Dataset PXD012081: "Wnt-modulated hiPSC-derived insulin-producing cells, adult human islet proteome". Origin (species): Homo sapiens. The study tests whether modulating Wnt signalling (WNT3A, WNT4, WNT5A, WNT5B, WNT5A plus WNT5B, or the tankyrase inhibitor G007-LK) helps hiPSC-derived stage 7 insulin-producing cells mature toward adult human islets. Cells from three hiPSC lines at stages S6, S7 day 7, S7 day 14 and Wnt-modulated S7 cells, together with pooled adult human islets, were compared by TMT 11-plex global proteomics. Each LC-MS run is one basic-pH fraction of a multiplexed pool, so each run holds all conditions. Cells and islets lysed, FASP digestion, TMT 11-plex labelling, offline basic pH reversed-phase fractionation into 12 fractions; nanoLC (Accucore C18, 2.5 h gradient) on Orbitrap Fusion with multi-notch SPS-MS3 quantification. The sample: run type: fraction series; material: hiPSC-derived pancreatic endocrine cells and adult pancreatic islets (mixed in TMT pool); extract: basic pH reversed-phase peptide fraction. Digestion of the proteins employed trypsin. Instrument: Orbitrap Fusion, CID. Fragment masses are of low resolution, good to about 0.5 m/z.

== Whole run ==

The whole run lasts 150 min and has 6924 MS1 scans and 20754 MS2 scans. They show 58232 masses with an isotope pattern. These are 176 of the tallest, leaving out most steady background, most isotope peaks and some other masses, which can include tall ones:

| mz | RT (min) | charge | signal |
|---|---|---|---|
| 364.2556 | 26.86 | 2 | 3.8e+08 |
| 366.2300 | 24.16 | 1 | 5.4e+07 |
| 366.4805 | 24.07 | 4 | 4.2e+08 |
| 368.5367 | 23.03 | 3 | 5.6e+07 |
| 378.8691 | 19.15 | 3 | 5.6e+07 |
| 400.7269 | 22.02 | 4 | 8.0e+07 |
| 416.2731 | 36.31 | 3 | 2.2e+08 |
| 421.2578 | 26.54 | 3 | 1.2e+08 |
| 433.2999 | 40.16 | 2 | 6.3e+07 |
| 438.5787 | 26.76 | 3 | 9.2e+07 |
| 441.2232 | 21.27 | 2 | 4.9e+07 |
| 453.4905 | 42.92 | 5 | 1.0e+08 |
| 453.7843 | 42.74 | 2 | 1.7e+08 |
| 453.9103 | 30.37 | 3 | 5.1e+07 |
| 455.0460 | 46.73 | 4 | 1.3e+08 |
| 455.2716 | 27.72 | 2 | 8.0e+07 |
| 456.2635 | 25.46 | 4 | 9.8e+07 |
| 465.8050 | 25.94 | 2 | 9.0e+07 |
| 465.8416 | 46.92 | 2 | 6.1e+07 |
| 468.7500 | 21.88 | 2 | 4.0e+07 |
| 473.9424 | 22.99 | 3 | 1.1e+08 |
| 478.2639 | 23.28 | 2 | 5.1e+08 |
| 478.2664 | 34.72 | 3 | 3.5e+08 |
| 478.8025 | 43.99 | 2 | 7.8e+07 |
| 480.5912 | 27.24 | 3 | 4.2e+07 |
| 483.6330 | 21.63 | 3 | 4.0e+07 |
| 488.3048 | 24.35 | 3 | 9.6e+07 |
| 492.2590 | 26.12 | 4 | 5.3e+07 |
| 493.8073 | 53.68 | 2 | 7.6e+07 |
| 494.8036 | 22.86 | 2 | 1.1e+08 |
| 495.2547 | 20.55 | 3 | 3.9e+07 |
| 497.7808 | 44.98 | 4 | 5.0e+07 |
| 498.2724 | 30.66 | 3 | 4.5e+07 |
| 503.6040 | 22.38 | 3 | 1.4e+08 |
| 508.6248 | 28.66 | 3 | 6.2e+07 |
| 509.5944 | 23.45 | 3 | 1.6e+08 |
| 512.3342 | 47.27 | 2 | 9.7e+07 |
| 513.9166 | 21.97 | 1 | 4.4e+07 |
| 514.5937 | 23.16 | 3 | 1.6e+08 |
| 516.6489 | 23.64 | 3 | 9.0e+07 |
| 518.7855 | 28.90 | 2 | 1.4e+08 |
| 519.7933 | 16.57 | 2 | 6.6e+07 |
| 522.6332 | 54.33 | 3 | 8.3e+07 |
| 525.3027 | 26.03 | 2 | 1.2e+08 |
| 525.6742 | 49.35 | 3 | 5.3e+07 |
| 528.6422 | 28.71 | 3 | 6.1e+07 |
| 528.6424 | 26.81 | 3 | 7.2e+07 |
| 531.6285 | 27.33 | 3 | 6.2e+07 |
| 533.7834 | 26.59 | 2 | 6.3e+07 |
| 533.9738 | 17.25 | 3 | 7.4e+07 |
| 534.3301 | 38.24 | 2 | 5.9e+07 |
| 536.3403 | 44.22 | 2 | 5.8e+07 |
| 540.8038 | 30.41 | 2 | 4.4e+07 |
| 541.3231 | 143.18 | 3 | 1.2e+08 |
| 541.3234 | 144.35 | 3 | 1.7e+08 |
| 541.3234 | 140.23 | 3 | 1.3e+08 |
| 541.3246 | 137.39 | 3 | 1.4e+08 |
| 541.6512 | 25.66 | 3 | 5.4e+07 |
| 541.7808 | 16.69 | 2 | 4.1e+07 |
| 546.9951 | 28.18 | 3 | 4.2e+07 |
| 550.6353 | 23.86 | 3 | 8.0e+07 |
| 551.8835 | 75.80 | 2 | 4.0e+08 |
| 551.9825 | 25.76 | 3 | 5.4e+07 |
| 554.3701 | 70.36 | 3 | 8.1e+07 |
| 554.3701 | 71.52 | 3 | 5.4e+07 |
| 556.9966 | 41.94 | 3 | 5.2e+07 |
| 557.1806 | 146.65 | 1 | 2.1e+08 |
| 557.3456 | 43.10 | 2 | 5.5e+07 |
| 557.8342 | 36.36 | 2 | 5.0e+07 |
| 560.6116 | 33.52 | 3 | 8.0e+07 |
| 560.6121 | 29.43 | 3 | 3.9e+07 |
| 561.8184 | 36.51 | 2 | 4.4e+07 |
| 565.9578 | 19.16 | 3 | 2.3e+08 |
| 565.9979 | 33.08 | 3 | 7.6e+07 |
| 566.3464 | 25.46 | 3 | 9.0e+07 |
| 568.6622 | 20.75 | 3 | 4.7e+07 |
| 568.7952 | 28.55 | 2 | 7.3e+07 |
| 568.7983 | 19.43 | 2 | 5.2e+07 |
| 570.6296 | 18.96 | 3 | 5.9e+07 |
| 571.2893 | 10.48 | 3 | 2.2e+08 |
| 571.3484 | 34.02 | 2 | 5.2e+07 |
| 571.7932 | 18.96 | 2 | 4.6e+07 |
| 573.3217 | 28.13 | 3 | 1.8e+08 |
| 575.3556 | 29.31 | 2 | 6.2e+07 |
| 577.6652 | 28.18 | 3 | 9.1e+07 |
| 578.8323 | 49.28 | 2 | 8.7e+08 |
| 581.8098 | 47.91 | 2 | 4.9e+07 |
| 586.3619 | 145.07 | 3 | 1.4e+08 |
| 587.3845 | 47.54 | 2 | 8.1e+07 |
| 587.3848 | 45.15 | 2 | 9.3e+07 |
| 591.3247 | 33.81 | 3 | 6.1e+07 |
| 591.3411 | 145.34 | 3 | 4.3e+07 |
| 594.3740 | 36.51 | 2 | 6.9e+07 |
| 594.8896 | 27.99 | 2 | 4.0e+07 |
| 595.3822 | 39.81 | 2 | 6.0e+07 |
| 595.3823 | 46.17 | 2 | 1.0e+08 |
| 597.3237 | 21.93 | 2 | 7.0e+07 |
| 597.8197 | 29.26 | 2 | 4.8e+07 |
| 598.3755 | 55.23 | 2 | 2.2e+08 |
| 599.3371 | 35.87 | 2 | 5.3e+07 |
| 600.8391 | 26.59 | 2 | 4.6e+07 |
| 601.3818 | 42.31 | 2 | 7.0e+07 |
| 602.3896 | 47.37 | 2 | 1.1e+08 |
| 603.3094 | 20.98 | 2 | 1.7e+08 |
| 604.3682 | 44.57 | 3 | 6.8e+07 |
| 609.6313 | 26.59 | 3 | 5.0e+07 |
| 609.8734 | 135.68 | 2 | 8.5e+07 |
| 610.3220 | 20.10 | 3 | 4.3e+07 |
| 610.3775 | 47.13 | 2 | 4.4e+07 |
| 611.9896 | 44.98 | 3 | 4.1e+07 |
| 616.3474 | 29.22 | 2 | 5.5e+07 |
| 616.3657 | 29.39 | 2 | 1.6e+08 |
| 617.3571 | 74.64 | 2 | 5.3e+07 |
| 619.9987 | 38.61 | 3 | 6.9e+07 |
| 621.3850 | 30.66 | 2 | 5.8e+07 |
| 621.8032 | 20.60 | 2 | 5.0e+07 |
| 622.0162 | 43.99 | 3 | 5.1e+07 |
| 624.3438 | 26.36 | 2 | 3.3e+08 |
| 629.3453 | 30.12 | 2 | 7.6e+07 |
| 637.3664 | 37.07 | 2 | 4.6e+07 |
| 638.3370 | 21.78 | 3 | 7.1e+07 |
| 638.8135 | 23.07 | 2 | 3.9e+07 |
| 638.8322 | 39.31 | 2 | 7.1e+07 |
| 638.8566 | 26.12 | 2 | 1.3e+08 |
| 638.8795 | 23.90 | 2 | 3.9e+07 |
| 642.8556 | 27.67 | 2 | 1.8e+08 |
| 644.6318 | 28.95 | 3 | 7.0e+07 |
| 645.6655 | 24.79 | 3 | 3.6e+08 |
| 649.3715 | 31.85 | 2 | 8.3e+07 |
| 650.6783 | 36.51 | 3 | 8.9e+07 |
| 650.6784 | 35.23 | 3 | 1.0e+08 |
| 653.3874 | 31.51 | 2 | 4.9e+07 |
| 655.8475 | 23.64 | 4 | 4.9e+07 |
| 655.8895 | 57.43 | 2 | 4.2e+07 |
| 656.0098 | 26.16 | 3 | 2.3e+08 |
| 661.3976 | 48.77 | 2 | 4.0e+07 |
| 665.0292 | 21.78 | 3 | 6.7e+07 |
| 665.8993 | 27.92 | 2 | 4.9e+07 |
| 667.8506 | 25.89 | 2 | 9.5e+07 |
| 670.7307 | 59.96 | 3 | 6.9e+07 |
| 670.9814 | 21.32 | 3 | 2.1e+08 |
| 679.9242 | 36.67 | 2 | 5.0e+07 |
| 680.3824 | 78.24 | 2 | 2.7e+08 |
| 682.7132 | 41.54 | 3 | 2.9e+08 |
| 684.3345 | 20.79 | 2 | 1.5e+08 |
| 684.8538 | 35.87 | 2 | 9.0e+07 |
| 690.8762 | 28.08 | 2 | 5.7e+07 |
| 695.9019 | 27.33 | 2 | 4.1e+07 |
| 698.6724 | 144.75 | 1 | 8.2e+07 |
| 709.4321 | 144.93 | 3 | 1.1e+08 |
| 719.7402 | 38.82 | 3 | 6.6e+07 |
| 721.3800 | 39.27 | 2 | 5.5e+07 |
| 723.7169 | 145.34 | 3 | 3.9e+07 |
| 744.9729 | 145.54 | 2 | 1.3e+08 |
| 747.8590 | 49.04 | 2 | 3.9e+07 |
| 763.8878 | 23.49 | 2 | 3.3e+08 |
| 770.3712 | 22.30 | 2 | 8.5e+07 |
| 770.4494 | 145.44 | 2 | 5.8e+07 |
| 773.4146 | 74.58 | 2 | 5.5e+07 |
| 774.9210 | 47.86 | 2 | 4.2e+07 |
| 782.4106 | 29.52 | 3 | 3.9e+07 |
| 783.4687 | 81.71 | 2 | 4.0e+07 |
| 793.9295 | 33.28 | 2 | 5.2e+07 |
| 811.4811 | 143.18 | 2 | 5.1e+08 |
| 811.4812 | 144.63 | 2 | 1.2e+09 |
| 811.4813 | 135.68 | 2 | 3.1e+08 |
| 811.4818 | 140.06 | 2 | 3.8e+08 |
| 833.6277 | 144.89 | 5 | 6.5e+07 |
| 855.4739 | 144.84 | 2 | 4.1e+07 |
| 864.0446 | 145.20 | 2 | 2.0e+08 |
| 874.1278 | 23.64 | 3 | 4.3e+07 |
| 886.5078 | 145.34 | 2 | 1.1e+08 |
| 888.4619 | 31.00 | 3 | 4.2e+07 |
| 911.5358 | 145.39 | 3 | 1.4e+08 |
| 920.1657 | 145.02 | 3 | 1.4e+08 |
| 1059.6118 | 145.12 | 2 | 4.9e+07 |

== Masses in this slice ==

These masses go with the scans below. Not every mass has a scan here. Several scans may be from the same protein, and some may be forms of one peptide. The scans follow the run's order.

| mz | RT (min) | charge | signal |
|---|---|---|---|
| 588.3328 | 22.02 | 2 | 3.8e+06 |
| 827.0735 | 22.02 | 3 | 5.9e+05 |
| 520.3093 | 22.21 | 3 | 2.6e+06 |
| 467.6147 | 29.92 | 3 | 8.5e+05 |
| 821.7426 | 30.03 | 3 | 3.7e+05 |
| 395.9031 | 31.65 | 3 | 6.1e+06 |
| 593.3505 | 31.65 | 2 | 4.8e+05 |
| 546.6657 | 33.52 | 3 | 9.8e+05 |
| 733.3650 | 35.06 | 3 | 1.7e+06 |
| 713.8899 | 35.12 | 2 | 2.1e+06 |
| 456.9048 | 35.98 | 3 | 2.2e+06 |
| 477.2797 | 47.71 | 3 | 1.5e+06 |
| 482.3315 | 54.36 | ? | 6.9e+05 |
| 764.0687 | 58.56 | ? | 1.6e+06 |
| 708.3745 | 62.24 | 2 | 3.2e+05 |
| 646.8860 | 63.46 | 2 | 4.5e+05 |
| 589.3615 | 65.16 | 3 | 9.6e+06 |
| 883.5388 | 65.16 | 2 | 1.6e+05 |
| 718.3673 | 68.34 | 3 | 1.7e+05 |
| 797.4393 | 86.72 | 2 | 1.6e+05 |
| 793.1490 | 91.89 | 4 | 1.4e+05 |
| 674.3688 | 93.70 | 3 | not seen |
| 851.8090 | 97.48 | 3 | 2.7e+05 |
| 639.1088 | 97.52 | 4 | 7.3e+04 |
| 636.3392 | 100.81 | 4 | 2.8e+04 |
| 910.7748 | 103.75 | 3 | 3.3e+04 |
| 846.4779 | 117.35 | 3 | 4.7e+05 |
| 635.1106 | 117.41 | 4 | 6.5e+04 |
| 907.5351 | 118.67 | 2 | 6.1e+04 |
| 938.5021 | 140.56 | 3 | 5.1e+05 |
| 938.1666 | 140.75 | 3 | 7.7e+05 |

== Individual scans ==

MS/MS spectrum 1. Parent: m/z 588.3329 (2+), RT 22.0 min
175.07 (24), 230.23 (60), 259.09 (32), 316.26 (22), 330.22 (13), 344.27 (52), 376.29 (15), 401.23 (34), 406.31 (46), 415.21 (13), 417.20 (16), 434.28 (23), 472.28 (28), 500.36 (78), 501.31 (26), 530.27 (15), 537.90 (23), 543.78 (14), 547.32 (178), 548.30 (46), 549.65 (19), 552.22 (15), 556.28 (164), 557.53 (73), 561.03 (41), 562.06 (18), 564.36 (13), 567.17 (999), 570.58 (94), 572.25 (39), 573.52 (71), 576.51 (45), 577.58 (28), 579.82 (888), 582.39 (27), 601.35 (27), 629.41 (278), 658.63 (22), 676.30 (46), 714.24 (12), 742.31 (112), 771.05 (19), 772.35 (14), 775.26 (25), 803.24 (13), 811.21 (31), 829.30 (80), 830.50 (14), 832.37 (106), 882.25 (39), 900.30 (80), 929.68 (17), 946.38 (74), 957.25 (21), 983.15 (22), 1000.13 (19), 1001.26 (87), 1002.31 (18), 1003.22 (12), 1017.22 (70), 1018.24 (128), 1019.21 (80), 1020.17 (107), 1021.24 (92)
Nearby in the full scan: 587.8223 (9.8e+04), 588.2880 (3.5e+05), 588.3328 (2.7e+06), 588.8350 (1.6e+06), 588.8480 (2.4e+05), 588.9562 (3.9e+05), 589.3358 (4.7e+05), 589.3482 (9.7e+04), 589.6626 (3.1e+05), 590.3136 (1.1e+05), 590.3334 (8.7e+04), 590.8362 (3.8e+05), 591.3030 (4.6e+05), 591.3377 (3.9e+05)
Peak labels: y1 at 175.07 | y2-NH3 at 259.09 | a1 at 316.26 | b1 at 344.27 | b2 at 401.23 | y4 at 434.28 | a3 at 472.28 | b3 at 500.36 | b3+i at 501.31 | y5 at 547.32 | y5+i at 548.30 | a4 at 601.35 | b4 at 629.41 | y6 at 676.30 | b5 at 742.31 | y7 at 775.26 | b6 at 829.30 | y8 at 832.37 | b7 at 900.30 | b8 at 1001.26 | b8+i at 1002.31
Call: [+229.1629]-NGVELSATR
Confidence: firm

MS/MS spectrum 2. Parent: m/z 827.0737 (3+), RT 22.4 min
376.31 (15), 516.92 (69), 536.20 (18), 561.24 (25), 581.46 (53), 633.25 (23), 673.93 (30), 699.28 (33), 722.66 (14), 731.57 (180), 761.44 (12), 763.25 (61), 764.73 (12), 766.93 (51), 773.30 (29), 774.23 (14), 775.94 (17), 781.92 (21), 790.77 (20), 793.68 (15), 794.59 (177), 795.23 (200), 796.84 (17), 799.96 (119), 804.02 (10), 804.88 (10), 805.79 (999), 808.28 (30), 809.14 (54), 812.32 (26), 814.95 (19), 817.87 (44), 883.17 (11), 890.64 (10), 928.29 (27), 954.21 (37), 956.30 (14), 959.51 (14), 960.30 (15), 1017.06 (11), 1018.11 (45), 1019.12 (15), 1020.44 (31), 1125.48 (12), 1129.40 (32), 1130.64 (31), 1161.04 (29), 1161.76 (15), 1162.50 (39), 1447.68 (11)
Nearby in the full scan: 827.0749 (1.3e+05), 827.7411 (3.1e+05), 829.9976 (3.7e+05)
Peak labels: b5^2 at 516.92 | b3 at 561.24 | b6^2 at 581.46 | b8^2 at 673.93 | y3 at 699.28 | b9^2 at 731.57 | b10^2 at 766.93 | b11-H2O^2 at 808.28
Call: [+229.1629]-SEN[+0.9840]K[+229.1629]NEGQDATM[+15.9949]YC[+57.0215]K[+229.1629]
Confidence: fair
Next best: [+229.1629]-SENK[+229.1629]N[+0.9840]EGQDATM[+15.9949]YC[+57.0215]K[+229.1629] (speculative)
The peaks do not settle the modification site.

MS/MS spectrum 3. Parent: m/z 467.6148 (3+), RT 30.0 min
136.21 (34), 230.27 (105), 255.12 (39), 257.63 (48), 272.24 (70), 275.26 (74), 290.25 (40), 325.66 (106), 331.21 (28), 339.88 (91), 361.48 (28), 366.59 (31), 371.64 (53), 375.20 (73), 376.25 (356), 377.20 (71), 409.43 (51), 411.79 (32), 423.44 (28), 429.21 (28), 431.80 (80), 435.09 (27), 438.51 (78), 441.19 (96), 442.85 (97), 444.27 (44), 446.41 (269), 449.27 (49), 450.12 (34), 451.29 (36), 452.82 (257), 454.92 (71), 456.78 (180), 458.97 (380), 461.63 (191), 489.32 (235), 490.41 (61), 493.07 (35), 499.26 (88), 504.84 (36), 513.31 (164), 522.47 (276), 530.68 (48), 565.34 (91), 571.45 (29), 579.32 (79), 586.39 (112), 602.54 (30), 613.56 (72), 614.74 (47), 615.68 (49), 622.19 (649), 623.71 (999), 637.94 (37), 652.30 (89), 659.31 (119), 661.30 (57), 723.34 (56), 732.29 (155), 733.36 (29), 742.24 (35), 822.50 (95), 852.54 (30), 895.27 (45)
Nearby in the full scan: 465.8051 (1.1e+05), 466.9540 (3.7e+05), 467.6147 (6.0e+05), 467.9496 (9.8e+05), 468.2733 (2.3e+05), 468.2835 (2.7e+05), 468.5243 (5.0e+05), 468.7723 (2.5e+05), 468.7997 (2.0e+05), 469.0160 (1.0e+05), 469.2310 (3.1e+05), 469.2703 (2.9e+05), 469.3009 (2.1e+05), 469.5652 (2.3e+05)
Peak labels: b3^2 at 339.88 | b4^2 at 375.20 | y1 at 376.25 | y1+i at 377.20 | b5^2 at 456.78 | precursor-H2O^3 at 461.63 | y2 at 489.32 | y2+i at 490.41 | b6^2 at 513.31 | y3 at 652.30 | b3-NH3 at 661.30 | y4 at 723.34 | y5 at 852.54
Call: [+229.1629]-YREAYLK[+229.1629]
Confidence: firm

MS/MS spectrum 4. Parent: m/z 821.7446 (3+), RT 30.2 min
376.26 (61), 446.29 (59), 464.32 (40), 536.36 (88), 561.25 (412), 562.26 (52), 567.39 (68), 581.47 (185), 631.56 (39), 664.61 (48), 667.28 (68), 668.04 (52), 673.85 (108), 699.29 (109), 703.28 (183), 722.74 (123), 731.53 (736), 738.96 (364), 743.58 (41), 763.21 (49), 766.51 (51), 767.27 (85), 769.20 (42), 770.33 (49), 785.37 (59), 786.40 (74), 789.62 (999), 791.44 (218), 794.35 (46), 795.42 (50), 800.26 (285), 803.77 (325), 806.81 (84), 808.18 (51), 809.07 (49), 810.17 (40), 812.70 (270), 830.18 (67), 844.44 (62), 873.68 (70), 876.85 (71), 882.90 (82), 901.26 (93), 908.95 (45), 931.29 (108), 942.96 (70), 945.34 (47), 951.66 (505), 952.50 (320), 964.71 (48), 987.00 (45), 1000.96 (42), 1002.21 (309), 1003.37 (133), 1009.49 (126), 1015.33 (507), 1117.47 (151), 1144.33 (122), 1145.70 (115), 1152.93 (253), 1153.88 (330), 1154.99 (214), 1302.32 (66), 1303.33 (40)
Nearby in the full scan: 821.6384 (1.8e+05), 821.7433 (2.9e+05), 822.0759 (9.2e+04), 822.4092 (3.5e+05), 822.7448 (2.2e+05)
Peak labels: y1 at 376.26 | b2 at 446.29 | y2 at 536.36 | b3 at 561.25 | b3+i at 562.26 | b6^2 at 581.47 | b8^2 at 673.85 | y3 at 699.29 | b9-NH3^2 or b9-H2O^2 at 722.74 | b9^2 at 731.53 | b10^2 at 767.27 | b12^2 at 882.90 | y5 at 931.29 | y12-H2O^2 at 942.96 | y12^2 at 951.66 | y13^2 at 1009.49 | y7 at 1117.47
Call: [+229.1629]-SEN[+0.9840]K[+229.1629]NEGQDATMYC[+57.0215]K[+229.1629]
Confidence: good
Next best: [+229.1629]-SENK[+229.1629]N[+0.9840]EGQDATMYC[+57.0215]K[+229.1629] (speculative)
The peaks do not settle the modification site.

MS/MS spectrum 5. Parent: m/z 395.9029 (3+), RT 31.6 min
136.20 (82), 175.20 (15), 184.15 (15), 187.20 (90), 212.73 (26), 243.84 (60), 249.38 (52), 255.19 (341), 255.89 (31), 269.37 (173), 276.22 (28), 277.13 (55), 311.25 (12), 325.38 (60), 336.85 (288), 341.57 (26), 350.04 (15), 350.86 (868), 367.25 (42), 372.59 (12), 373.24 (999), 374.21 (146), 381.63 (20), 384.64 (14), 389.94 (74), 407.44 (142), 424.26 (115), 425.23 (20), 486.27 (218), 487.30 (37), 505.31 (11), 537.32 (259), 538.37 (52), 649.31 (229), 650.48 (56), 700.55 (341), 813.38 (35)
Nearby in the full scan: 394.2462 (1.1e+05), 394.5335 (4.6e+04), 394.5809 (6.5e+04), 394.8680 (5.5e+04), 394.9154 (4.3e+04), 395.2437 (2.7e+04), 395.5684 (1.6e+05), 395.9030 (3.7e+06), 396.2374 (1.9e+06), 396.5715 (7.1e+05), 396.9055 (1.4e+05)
Peak labels: Y immonium at 136.20 | y1 at 175.20 | y3^2 at 187.20 | b2^2 at 212.73 | y4^2 at 243.84 | b3^2 at 269.37 | y2 at 276.22 | y5^2 at 325.38 | b4^2 at 350.86 | b1 at 367.25 | y3 at 373.24 | y3+i at 374.21 | y6^2 at 381.63 | precursor-H2O^3 at 389.94 | b5^2 at 407.44 | b2 at 424.26 | b2+i at 425.23 | y4 at 486.27 | y4+i at 487.30 | b3 at 537.32 | b3+i at 538.37 | y5 at 649.31 | y5+i at 650.48 | b4 at 700.55 | b5 at 813.38
Call: [+229.1629]-HGLYLPTR
Confidence: firm

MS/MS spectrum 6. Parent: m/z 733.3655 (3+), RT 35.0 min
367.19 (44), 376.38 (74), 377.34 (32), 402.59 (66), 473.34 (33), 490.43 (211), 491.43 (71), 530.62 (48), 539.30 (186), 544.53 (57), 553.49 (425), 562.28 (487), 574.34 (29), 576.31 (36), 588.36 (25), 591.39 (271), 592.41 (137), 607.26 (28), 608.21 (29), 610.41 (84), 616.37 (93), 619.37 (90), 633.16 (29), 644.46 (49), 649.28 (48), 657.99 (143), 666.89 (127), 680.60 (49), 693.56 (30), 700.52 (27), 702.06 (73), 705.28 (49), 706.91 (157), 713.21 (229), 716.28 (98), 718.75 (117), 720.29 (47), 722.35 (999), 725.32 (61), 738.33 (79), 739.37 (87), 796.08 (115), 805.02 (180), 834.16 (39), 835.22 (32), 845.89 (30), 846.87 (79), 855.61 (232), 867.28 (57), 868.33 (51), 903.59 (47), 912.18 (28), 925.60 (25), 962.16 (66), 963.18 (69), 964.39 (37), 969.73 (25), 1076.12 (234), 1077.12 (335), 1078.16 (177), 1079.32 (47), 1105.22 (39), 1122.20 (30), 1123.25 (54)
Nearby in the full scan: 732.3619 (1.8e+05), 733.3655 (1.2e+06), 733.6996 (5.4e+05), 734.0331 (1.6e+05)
Peak labels: y1 at 376.38 | y2 at 490.43 | y2+i at 491.43 | y8^2 at 562.28 | y3-NH3 at 574.34 | b3 at 576.31 | y3 at 591.39 | y3+i at 592.41 | b4 at 705.28
Call: [+229.1629]-M[+15.9949]AQEEQNPGTEFTNK[+229.1629]
Confidence: firm

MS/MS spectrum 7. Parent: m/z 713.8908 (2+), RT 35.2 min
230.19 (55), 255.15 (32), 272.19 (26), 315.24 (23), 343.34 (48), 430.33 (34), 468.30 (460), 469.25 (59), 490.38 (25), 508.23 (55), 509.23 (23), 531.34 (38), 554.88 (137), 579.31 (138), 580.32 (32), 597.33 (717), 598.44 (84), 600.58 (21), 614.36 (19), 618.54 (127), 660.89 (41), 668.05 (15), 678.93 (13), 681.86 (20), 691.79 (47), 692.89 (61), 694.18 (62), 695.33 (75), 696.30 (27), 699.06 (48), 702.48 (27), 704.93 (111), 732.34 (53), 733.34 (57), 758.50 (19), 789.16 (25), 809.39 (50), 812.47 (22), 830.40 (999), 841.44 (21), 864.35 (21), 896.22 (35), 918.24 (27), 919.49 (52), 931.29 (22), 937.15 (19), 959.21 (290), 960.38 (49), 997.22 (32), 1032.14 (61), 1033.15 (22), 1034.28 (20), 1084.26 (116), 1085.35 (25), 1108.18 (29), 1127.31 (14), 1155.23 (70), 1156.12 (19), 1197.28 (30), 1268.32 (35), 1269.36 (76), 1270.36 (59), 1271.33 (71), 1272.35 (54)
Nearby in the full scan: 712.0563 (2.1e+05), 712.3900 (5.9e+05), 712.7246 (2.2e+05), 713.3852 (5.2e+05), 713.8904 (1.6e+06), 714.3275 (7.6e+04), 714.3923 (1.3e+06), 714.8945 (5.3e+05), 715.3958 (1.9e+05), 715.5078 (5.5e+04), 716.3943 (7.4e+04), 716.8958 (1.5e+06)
Peak labels: y2-NH3 at 255.15 | y2 at 272.19 | a1 at 315.24 | b1 at 343.34 | b2 at 430.33 | y4 at 468.30 | y4+i at 469.25 | b3 at 531.34 | y5-H2O at 579.31 | y5 at 597.33 | y5+i at 598.44 | b4 at 618.54 | y6-NH3 at 695.33 | y6-NH3+i at 696.30 | precursor-H2O^2 at 704.93 | y7 at 809.39 | b6-H2O at 812.47 | b6 at 830.40 | b7 at 959.21 | b7+i at 960.38 | y10 at 1084.26 | y10+i at 1085.35
Call: [+229.1629]-LSTSPDEPVPR
Confidence: firm

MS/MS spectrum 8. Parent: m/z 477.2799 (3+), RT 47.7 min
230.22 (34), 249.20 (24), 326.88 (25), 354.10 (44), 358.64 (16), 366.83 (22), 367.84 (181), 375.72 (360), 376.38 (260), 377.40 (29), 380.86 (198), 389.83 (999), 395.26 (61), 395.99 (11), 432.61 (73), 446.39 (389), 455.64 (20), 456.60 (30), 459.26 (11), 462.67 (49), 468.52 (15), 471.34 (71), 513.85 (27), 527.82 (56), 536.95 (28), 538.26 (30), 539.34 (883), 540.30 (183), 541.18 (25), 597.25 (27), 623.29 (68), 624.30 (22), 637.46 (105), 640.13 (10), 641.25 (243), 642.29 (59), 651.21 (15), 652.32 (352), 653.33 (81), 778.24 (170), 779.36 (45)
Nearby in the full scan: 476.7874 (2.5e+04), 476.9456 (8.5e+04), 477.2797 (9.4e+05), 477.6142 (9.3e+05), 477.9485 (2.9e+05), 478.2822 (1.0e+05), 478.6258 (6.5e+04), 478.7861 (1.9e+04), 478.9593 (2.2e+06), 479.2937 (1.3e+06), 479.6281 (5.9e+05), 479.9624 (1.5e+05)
Peak labels: y1 at 376.38 | y1+i at 377.40 | b4-H2O^2 at 380.86 | b4^2 at 389.83 | y4^2 at 395.26 | b5^2 at 446.39 | y2 at 539.34 | b3-H2O at 623.29 | b3-H2O+i at 624.30 | b3 at 641.25 | b3+i at 642.29 | y3 at 652.32 | y3+i at 653.33 | b4 at 778.24 | b4+i at 779.36
Call: [+229.1629]-FYTHLYK[+229.1629]
Confidence: firm

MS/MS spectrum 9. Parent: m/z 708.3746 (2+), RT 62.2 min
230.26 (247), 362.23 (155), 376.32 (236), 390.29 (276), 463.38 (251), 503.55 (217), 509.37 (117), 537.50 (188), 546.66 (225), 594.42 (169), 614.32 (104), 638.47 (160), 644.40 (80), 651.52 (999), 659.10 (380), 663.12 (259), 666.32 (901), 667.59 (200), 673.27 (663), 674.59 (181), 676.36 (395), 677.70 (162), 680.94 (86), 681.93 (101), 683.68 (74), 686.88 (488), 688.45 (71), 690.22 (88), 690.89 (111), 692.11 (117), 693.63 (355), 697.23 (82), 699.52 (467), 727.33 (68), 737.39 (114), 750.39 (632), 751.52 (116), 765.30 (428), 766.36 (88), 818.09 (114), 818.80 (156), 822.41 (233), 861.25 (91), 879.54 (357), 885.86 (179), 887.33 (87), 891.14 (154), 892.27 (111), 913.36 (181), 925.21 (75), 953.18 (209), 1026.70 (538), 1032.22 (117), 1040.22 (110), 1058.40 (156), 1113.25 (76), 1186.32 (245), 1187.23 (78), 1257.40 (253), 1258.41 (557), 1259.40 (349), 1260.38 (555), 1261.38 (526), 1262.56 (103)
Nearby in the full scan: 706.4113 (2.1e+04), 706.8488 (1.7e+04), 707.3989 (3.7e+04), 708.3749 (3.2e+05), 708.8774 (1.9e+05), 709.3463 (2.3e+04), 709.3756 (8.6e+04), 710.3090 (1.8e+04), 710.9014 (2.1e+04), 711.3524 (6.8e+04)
Peak labels: a1 at 362.23 | y1 at 376.32 | b1 at 390.29 | y2 at 463.38 | a2 at 509.37 | y3 at 594.42 | a3 at 638.47 | y4 at 651.52 | b3 at 666.32 | precursor-H2O^2 at 699.52 | a4 at 737.39 | y5 at 750.39 | y5+i at 751.52 | b4 at 765.30 | b4+i at 766.36 | b5 at 822.41 | y6 at 879.54 | y7 at 1026.70
Call: [+229.1629]-C[+57.0215]FEVGMSK[+229.1629]
Confidence: firm

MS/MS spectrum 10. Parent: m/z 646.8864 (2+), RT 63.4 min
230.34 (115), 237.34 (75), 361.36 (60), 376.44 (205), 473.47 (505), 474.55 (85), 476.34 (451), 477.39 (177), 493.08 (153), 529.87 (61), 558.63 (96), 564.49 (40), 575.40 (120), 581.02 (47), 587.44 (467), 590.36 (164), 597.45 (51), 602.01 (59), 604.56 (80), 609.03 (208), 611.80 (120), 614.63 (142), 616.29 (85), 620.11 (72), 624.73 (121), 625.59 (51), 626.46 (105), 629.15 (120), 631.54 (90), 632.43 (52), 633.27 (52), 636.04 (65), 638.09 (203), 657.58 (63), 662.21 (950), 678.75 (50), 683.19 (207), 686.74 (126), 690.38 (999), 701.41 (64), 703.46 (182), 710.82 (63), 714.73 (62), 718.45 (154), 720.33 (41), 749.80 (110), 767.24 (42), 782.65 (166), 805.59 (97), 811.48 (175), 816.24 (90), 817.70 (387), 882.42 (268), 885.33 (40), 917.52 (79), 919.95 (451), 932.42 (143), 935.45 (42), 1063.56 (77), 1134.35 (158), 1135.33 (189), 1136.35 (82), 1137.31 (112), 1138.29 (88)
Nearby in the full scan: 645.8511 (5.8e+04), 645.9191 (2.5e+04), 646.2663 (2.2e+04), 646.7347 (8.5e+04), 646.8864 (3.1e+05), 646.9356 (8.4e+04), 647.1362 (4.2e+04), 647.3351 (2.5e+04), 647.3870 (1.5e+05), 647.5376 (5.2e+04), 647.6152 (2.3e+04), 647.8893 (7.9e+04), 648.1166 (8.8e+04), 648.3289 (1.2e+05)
Peak labels: b1 at 361.36 | y1 at 376.44 | b2 at 476.34 | b3 at 575.40 | y3 at 590.36 | precursor-H2O^2 at 638.09 | y4-NH3 at 701.41 | b4 at 703.46 | y4 at 718.45 | y5 at 817.70 | b6 at 917.52 | y6 at 932.42
Call: [+229.1629]-MDVQLTK[+229.1629]
Confidence: firm

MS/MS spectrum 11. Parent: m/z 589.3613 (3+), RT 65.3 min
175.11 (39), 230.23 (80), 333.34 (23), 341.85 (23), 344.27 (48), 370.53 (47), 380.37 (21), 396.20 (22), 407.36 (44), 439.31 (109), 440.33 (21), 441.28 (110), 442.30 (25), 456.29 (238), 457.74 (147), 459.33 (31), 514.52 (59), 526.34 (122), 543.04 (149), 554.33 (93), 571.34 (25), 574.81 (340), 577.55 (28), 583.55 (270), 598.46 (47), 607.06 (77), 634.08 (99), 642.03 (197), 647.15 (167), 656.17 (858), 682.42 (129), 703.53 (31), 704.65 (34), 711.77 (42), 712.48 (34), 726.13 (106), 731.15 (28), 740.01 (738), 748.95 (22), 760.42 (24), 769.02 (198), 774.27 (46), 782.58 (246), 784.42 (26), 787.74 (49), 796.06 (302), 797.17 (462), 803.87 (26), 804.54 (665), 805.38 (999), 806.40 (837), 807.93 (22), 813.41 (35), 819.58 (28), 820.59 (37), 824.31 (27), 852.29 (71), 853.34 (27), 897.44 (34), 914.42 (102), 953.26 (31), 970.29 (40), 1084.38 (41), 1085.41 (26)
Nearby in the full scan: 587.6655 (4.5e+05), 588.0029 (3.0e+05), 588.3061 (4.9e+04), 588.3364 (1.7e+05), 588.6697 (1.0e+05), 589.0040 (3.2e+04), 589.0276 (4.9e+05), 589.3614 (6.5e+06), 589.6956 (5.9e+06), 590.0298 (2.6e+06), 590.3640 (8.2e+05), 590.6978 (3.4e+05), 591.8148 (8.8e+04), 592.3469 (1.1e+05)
Peak labels: y1 at 175.11 | b4^2 at 341.85 | a3 at 526.34 | y7^2 at 543.04 | b3 at 554.33 | precursor-H2O^3 at 583.55 | y8^2 at 607.06 | b4 at 682.42
Call: [+229.1629]-RPAQGK[+229.1629]RQNPR
Confidence: good

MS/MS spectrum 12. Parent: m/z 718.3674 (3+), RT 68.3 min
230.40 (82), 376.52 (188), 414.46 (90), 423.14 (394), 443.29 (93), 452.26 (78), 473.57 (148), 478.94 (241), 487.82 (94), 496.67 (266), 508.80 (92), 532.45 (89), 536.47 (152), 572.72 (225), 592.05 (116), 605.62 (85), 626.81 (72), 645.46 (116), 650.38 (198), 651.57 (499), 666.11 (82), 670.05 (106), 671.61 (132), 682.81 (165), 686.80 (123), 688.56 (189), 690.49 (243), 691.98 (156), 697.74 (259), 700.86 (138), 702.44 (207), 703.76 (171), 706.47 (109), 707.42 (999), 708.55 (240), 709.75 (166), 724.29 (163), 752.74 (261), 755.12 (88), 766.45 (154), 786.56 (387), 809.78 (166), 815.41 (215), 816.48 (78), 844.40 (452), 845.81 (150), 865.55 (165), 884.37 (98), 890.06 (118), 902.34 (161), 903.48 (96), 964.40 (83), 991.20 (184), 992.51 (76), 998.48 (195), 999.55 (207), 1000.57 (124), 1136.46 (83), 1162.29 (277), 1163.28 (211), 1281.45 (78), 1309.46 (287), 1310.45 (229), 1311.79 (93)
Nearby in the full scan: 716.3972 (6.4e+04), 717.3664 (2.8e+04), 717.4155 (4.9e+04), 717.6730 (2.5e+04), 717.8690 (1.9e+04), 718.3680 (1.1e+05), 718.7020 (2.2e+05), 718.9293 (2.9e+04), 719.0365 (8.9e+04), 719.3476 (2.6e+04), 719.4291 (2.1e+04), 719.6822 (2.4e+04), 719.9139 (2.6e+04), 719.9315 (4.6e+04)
Peak labels: y5^2 at 423.14 | b7^2 at 452.26 | b3 at 532.45 | y2 at 536.47 | b4 at 645.46 | y3 at 650.38 | y9^2 at 670.05 | b5 at 702.44 | y4 at 707.42 | y4+i at 708.55 | b11^2 at 724.29 | b12^2 at 752.74 | y11^2 at 755.12 | b13^2 at 809.78 | b6 at 815.41 | b6+i at 816.48 | y5 at 844.40 | b7 at 902.34 | b7+i at 903.48 | b10 at 1309.46 | b10+i at 1310.45
Call: [+229.1629]-TSNIGLSMEFHGNC[+57.0215]K[+229.1629]
Confidence: firm

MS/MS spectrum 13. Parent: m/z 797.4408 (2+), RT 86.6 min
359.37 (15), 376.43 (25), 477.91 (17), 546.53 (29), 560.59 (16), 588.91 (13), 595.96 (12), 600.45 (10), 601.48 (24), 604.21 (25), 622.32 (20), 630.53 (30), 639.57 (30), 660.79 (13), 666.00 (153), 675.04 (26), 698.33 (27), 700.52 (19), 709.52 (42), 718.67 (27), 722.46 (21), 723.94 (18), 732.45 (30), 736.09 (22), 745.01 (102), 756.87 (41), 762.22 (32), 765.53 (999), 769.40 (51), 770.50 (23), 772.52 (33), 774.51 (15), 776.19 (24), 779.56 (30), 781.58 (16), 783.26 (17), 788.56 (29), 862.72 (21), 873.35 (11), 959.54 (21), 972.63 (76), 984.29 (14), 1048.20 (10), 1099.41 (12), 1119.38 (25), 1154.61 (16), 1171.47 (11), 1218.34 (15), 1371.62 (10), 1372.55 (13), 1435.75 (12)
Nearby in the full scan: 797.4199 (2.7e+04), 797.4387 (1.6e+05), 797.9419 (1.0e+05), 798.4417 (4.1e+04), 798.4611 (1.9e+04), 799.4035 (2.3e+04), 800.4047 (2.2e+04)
Peak labels: y1 at 376.43 | y3 at 546.53 | precursor-H2O^2 at 788.56 | b5 at 862.72 | y6 at 959.54
Call: [+229.1629]-EM[+15.9949]ENLWGIK[+229.1629]
Confidence: good

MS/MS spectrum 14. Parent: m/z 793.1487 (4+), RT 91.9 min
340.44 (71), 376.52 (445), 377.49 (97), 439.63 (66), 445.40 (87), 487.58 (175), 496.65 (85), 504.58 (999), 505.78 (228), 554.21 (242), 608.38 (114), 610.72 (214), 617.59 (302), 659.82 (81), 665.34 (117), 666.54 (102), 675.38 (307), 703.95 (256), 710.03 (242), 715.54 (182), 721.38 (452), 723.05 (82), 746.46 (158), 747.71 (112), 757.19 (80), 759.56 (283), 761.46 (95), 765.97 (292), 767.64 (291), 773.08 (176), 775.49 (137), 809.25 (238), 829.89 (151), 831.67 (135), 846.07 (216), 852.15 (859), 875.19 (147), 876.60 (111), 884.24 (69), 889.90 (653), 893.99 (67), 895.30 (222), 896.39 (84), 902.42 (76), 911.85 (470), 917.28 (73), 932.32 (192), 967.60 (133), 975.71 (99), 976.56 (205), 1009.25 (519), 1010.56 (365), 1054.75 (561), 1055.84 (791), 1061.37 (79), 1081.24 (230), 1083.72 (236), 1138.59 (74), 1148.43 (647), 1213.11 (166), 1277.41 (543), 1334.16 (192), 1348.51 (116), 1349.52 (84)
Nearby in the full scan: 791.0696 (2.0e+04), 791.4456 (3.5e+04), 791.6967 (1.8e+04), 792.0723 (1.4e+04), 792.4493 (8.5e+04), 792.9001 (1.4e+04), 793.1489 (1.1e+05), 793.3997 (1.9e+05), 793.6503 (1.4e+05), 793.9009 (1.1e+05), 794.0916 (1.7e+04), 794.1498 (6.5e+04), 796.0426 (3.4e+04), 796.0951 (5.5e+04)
Peak labels: y1 at 376.52 | y1+i at 377.49 | y2 at 504.58 | y11^3 at 608.38 | y3 at 617.59 | b3 at 665.34 | y8^2 at 710.03 | y14^3 at 721.38 | y4 at 746.46 | y9^2 at 767.64 | y10^2 at 831.67 | b12^2 at 876.60 | b5 at 895.30 | b5+i at 896.39 | y11-H2O^2 at 902.42 | y11^2 at 911.85 | b6 at 1009.25 | b13^2 at 1054.75 | y7 at 1061.37 | y14^2 at 1081.24 | b14^2 at 1083.72 | b15^2 at 1148.43 | b17^2 at 1277.41 | b9 at 1348.51 | b9+i at 1349.52
Call: [+229.1629]-C[+57.0215]FQTENPLEC[+57.0215]QDK[+229.1629]GEEELQK[+229.1629]
Confidence: firm

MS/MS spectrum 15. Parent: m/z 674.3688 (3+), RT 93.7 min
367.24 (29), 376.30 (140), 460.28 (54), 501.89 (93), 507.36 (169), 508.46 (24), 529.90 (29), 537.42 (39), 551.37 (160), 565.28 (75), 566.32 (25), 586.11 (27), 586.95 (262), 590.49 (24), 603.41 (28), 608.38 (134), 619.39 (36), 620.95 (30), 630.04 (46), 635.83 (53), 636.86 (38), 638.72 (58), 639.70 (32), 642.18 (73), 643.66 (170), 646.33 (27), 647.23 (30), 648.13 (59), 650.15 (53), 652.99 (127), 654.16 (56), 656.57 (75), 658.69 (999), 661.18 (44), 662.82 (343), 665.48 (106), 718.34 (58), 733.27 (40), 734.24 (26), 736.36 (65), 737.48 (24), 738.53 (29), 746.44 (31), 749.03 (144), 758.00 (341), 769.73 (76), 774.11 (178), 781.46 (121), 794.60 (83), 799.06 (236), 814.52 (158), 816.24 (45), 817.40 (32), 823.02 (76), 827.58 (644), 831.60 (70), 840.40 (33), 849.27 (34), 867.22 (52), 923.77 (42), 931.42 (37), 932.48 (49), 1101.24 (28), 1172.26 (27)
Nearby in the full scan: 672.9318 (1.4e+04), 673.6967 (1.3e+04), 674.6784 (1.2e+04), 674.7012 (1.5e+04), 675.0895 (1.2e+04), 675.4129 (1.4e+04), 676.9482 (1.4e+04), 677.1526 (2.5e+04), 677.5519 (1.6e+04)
Peak labels: y1 at 376.30 | b7^2 at 501.89 | y2 at 507.36 | y2+i at 508.46 | b8^2 at 551.37 | b9^2 at 586.95 | y3 at 608.38 | b10^2 at 643.66 | y4 at 736.36 | y4+i at 737.48 | b4 at 746.44 | b12-H2O^2 at 749.03 | b12^2 at 758.00 | b13-H2O^2 at 814.52 | y5-H2O at 831.60
Call: [+229.1629]-DLC[+57.0215]QAQGVALQTMK[+229.1629]
Confidence: firm

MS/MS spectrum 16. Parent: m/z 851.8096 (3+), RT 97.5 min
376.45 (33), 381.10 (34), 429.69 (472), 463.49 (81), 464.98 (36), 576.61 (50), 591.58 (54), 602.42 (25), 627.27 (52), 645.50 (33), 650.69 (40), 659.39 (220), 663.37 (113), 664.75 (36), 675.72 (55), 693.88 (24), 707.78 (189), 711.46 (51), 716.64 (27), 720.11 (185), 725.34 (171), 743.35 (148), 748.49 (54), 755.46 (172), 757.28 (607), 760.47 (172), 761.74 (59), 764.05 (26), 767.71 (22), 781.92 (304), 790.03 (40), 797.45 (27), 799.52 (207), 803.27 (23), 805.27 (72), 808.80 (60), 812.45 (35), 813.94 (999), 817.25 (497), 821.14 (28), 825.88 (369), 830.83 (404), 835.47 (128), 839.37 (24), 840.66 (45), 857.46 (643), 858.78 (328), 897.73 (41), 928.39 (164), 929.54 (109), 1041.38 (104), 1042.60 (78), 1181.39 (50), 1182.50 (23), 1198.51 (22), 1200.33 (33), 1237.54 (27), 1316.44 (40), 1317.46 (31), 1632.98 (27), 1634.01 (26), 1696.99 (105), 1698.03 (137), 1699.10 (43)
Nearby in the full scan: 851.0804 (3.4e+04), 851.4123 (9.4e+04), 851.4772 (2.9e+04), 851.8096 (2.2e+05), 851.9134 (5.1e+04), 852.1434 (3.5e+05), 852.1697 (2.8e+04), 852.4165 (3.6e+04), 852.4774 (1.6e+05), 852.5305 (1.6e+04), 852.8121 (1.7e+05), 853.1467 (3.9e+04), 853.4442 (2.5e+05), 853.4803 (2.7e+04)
Peak labels: y6^2 at 429.69 | y2 at 463.49 | y7^2 at 464.98 | y4-H2O at 645.50 | y4 at 663.37 | b10^2 at 707.78 | y5-NH3 at 743.35 | b11^2 at 757.28 | y5 at 760.47 | b5 at 812.45 | y6 at 857.46 | b14^2 at 897.73 | y7 at 928.39 | y7+i at 929.54 | y8 at 1041.38 | y10 at 1237.54 | b9 at 1316.44 | b9+i at 1317.46 | b13 at 1696.99 | b13+i at 1698.03
Call: [+229.1629]-SLRPEM[+15.9949]ENNPVLAPPSLSK[+229.1629]
Confidence: firm

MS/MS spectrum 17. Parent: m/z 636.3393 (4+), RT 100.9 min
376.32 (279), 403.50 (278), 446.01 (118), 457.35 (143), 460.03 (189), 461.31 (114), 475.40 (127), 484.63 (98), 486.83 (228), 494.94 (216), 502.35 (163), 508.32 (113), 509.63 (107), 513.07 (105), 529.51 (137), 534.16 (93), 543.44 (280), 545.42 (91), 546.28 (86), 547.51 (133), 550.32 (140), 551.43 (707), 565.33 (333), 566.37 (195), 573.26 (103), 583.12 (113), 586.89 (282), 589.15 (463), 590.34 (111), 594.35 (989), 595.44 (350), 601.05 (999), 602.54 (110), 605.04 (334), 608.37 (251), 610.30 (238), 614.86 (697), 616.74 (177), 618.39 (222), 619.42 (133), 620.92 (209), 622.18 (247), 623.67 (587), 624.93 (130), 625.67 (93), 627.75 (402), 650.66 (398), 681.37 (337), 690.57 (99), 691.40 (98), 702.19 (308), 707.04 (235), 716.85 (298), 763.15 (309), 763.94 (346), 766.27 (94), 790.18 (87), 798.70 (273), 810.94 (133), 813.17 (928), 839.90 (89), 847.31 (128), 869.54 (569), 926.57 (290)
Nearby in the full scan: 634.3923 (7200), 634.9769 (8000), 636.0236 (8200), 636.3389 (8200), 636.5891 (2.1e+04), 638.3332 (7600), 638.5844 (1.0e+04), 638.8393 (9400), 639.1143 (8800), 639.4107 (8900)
Peak labels: none
Call: not identified

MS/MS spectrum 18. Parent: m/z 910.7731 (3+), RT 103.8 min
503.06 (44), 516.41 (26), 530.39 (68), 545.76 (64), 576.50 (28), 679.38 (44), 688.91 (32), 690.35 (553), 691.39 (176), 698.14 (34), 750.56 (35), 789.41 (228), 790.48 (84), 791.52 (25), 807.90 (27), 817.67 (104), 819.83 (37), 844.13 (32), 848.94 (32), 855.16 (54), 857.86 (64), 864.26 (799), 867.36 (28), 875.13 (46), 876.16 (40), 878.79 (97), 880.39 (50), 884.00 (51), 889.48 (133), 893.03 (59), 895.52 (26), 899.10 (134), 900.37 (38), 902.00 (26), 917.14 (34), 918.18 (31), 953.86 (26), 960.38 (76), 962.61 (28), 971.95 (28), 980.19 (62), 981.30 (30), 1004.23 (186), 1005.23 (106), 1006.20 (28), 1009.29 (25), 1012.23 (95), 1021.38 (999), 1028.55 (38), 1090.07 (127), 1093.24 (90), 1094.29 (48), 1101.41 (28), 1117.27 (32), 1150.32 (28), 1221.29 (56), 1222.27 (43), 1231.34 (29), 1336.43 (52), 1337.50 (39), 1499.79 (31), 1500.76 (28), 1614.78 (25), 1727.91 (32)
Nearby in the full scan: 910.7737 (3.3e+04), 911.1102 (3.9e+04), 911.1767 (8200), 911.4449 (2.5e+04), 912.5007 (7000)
Peak labels: y4 at 690.35 | y4+i at 691.39 | y5 at 789.41 | y5+i at 790.48 | b15^2 at 864.26 | y6-H2O or b16-NH3^2 at 899.10 | y6 at 917.14 | b8 at 980.19 | b8+i at 981.30 | y7 at 1004.23 | y7+i at 1005.23 | b18-H2O^2 or b18-NH3^2 at 1012.23 | b18^2 at 1021.38 | b9 at 1093.24 | b9+i at 1094.29 | y8 at 1117.27 | b10 at 1150.32 | b11 at 1221.29 | b11+i at 1222.27 | y9 at 1231.34 | b12 at 1336.43 | b12+i at 1337.50
Call: [+229.1629]-TGGAYGEDLGADYNLSQVC[+57.0215]D[-18.0106]GK[+229.1629]
Confidence: good

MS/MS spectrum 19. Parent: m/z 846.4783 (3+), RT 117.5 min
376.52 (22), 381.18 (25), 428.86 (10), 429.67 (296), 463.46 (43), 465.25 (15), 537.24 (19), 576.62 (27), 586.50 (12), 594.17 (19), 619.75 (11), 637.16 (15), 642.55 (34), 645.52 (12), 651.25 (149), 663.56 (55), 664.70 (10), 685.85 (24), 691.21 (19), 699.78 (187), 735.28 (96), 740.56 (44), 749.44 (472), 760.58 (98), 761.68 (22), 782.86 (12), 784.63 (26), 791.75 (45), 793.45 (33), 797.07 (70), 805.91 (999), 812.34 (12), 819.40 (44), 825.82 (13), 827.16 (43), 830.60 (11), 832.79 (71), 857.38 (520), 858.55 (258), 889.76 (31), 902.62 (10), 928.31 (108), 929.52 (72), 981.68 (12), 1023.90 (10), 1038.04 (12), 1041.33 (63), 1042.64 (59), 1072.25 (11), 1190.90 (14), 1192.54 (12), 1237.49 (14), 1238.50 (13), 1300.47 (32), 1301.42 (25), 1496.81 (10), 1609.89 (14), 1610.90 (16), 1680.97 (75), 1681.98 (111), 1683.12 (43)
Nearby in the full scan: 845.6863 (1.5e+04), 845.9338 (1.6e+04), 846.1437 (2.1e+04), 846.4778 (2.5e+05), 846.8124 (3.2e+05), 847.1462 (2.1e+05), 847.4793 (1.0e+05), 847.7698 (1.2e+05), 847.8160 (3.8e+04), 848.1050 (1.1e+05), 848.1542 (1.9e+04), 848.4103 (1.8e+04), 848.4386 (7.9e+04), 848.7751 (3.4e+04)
Against scan 16, this peptide measures about 15.99 Da lighter. The peaks in common include that scan's y2, y4, y5, y6 and y6^2. Shifted by that mass, divided by the ion's charge: scan 16's b10^2 to 699.78, b13 to 1680.97, b14^2 to 889.76.
Peak labels: y1 at 376.52 | y6^2 at 429.67 | y2 at 463.46 | y3 at 576.62 | b9^2 at 651.25 | y4 at 663.56 | y4+i at 664.70 | b10^2 at 699.78 | y18-H2O^3 at 735.28 | y5 at 760.58 | y5+i at 761.68 | a5 at 784.63 | b12^2 at 805.91 | y6 at 857.38 | y6+i at 858.55 | b14^2 at 889.76 | y15^2 at 928.31 | b11 at 1496.81 | b12 at 1609.89 | b12+i at 1610.90 | b13 at 1680.97
Call: [+229.1629]-SLRPEMENNPVLAPPSLSK[+229.1629]
Confidence: firm

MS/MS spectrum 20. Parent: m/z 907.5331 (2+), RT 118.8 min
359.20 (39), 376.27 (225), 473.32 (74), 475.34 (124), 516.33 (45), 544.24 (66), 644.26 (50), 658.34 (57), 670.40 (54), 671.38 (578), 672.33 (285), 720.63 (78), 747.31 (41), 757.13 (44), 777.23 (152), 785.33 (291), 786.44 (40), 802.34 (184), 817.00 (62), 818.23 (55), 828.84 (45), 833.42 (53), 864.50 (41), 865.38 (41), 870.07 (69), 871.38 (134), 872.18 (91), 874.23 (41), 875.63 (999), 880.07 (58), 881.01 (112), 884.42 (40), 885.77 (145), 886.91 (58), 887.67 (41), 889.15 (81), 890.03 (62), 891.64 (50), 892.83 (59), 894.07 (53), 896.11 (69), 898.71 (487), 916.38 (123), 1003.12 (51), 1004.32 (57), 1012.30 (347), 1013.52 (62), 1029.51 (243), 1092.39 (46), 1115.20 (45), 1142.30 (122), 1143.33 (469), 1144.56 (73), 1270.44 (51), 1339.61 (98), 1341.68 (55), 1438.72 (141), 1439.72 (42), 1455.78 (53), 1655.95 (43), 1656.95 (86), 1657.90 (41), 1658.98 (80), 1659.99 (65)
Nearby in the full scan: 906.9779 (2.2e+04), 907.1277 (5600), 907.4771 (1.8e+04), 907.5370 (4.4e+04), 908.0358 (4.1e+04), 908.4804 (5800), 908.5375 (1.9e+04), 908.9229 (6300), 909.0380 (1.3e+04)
Peak labels: y1 at 376.27 | b2 at 473.32 | y2 at 475.34 | a3 at 516.33 | b3 at 544.24 | a4 at 644.26 | y4 at 671.38 | b5 at 785.33 | b5+i at 786.44 | y5 at 802.34 | precursor-H2O^2 at 898.71 | y6 at 916.38 | b7 at 1012.30 | y7 at 1029.51 | b8 at 1143.33 | b10 at 1339.61 | y10 at 1341.68 | b11 at 1438.72 | b11+i at 1439.72 | y11 at 1455.78
Call: [+229.1629]-ENAQLLNMPVVK[+229.1629]
Confidence: firm

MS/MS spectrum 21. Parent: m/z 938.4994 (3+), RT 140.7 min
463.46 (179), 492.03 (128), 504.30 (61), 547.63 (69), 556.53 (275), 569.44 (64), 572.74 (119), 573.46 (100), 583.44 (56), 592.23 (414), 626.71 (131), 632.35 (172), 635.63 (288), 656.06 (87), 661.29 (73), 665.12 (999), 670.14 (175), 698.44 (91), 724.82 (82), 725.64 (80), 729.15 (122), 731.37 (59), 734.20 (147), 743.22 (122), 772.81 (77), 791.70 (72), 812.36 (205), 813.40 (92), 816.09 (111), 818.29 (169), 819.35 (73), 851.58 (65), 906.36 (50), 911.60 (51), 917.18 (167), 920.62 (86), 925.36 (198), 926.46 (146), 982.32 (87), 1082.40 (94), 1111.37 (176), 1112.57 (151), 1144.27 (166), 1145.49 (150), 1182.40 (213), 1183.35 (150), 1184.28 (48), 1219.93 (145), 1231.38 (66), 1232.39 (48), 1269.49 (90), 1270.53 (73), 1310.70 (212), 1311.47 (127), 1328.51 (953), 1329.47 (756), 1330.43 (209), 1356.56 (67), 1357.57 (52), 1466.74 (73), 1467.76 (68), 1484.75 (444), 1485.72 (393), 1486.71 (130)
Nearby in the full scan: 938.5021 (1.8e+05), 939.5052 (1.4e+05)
Peak labels: y4 at 504.30 | b3 at 569.44 | y10^2 at 572.74 | y5 at 632.35 | y12^2 at 665.12 | b4 at 698.44 | y13^2 at 729.15 | y6 at 731.37 | b12^2 at 743.22 | y14^2 at 772.81 | b5 at 812.36 | b5+i at 813.40 | y15^2 at 816.09 | y7 at 818.29 | y7+i at 819.35 | y16^2 at 851.58 | b6 at 925.36 | b6+i at 926.46 | b7 at 982.32 | b8 at 1111.37 | y10 at 1144.27 | b9 at 1182.40 | b9+i at 1183.35 | b21^2 at 1219.93 | y11 at 1231.38 | y11+i at 1232.39 | b10 at 1269.49 | b10+i at 1270.53 | b23-H2O^2 at 1310.70 | y12 at 1328.51 | y12+i at 1329.47 | b11 at 1356.56 | b11+i at 1357.57 | b12-H2O at 1466.74 | b12-H2O+i at 1467.76 | b12 at 1484.75 | b12+i at 1485.72
Call: [+229.1629]-ILLENLGEASSQPSPTQSVQETVR via the M+1 peak
Confidence: tentative
Next best: [+229.1629]-ILLEN[+0.9840]LGEASSQPSPTQSVQETVR (speculative); [+229.1629]-ILLENLGEASSQ[+0.9840]PSPTQSVQETVR (speculative); [+229.1629]-ILLENLGEASSQPSPTQ[+0.9840]SVQETVR (speculative)

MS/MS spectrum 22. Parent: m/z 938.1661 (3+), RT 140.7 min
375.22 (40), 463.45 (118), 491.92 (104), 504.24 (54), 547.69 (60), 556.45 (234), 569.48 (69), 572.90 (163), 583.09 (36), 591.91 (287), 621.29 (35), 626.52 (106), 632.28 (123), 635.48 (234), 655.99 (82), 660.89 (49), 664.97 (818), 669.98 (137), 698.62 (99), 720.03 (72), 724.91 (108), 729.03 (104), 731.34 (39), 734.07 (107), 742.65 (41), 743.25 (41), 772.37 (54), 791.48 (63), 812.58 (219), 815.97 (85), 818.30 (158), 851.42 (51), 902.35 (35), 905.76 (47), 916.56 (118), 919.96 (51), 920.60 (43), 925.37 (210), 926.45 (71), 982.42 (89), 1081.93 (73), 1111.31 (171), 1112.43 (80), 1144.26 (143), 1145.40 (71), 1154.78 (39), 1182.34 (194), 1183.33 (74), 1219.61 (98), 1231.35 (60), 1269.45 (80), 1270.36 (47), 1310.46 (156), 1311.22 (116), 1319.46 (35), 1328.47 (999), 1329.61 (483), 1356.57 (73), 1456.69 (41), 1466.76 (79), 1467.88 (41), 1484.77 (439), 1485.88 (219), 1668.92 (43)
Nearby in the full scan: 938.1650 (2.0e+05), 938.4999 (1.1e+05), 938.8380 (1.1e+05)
Peak labels: y3 at 375.22 | y4 at 504.24 | b3 at 569.48 | y10^2 at 572.90 | b9^2 at 591.91 | y5 at 632.28 | y12^2 at 664.97 | y13^2 at 729.03 | y6 at 731.34 | b12^2 at 742.65 | y14^2 at 772.37 | b13^2 at 791.48 | y15^2 at 815.97 | y7 at 818.30 | y16^2 at 851.42 | b6 at 925.37 | b6+i at 926.45 | b7 at 982.42 | b19-H2O^2 at 1081.93 | b8 at 1111.31 | b8+i at 1112.43 | y10 at 1144.26 | y10+i at 1145.40 | b9 at 1182.34 | b9+i at 1183.33 | b21^2 at 1219.61 | y11 at 1231.35 | b10 at 1269.45 | b10+i at 1270.36 | b23-H2O^2 or y12-H2O at 1310.46 | b23^2 at 1319.46 | y12 at 1328.47 | y12+i at 1329.61 | b11 at 1356.57 | y13 at 1456.69 | b12-H2O at 1466.76 | b12-H2O+i at 1467.88 | b12 at 1484.77 | b12+i at 1485.88 | b14 at 1668.92
Call: [+229.1629]-ILLENLGEASSQPSPTQSVQETVR
Confidence: firm

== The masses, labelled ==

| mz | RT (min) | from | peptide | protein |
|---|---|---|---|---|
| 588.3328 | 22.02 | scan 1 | [+229.1629]-NGVELSATR | NPTN |
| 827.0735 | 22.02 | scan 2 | [+229.1629]-SEN[+0.9840]K[+229.1629]NEGQDATM[+15.9949]YC[+57.0215]K[+229.1629] (site uncertain) | NPTN |
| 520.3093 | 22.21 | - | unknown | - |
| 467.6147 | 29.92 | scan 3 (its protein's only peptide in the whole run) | [+229.1629]-YREAYLK[+229.1629] | KRR1 (rests on one peptide) |
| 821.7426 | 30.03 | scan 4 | [+229.1629]-SEN[+0.9840]K[+229.1629]NEGQDATMYC[+57.0215]K[+229.1629] (site uncertain) | NPTN |
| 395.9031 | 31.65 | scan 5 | [+229.1629]-HGLYLPTR | FASN |
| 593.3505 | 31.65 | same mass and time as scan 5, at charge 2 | [+229.1629]-HGLYLPTR | FASN |
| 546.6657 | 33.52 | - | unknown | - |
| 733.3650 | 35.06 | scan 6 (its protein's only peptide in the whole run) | [+229.1629]-M[+15.9949]AQEEQNPGTEFTNK[+229.1629] | CYP2S1 (rests on one peptide) |
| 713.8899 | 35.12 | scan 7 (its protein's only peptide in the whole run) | [+229.1629]-LSTSPDEPVPR | SLC27A6 (rests on one peptide) |
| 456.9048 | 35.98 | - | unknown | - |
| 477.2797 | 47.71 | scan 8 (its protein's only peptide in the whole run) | [+229.1629]-FYTHLYK[+229.1629] | NOC3L (rests on one peptide) |
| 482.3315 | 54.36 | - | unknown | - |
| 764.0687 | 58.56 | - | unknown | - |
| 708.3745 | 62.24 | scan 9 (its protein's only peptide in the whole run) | [+229.1629]-C[+57.0215]FEVGMSK[+229.1629] | RARB (or a close relative) (rests on one peptide) |
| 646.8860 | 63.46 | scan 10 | [+229.1629]-MDVQLTK[+229.1629] | VPS13C |
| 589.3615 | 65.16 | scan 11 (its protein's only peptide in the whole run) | [+229.1629]-RPAQGK[+229.1629]RQNPR | QSER1 (rests on one peptide) |
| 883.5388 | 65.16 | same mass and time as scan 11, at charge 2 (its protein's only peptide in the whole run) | [+229.1629]-RPAQGK[+229.1629]RQNPR | QSER1 (rests on one peptide) |
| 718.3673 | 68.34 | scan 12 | [+229.1629]-TSNIGLSMEFHGNC[+57.0215]K[+229.1629] | XPO4 |
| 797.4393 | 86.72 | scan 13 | [+229.1629]-EM[+15.9949]ENLWGIK[+229.1629] | VPS13C |
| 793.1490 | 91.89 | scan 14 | [+229.1629]-C[+57.0215]FQTENPLEC[+57.0215]QDK[+229.1629]GEEELQK[+229.1629] | AFP |
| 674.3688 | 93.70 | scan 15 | [+229.1629]-DLC[+57.0215]QAQGVALQTMK[+229.1629] | AFP |
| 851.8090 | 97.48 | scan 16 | [+229.1629]-SLRPEM[+15.9949]ENNPVLAPPSLSK[+229.1629] | IGF1R |
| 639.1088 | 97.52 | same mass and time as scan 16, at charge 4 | [+229.1629]-SLRPEM[+15.9949]ENNPVLAPPSLSK[+229.1629] | IGF1R |
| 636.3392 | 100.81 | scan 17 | unknown | - |
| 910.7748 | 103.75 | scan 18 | [+229.1629]-TGGAYGEDLGADYNLSQVC[+57.0215]D[-18.0106]GK[+229.1629] | FASN |
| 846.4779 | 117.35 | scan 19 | [+229.1629]-SLRPEMENNPVLAPPSLSK[+229.1629] | IGF1R |
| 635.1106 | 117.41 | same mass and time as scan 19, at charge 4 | [+229.1629]-SLRPEMENNPVLAPPSLSK[+229.1629] | IGF1R |
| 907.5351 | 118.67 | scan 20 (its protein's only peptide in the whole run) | [+229.1629]-ENAQLLNMPVVK[+229.1629] | HAUS3 (rests on one peptide) |
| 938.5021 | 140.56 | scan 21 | [+229.1629]-ILLENLGEASSQPSPTQSVQETVR via the M+1 peak (modification uncertain) | VPS13C |
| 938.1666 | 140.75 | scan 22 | [+229.1629]-ILLENLGEASSQPSPTQSVQETVR | VPS13C |

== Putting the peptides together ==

- Scans 1, 2 and 4: 2 peptides of Neuroplastin (NPTN, Q9Y639). These scans cover residues 187-195 and 246-260 of its 398 residues.
- Scans 5 and 18: 2 peptides of Fatty acid synthase (FASN, P49327). These scans cover residues 1044-1051 and 2450-2471 of its 2511 residues.
- Scans 10, 13, 21 and 22: 3 peptides of Intermembrane lipid transfer protein VPS13C (VPS13C, Q709C8). These scans cover residues 1292-1298, 1881-1904 and 2234-2242 of its 3753 residues.
- Scans 14 and 15: 2 peptides of Alpha-fetoprotein (AFP, P02771). These scans cover residues 384-403 and 536-549 of its 609 residues.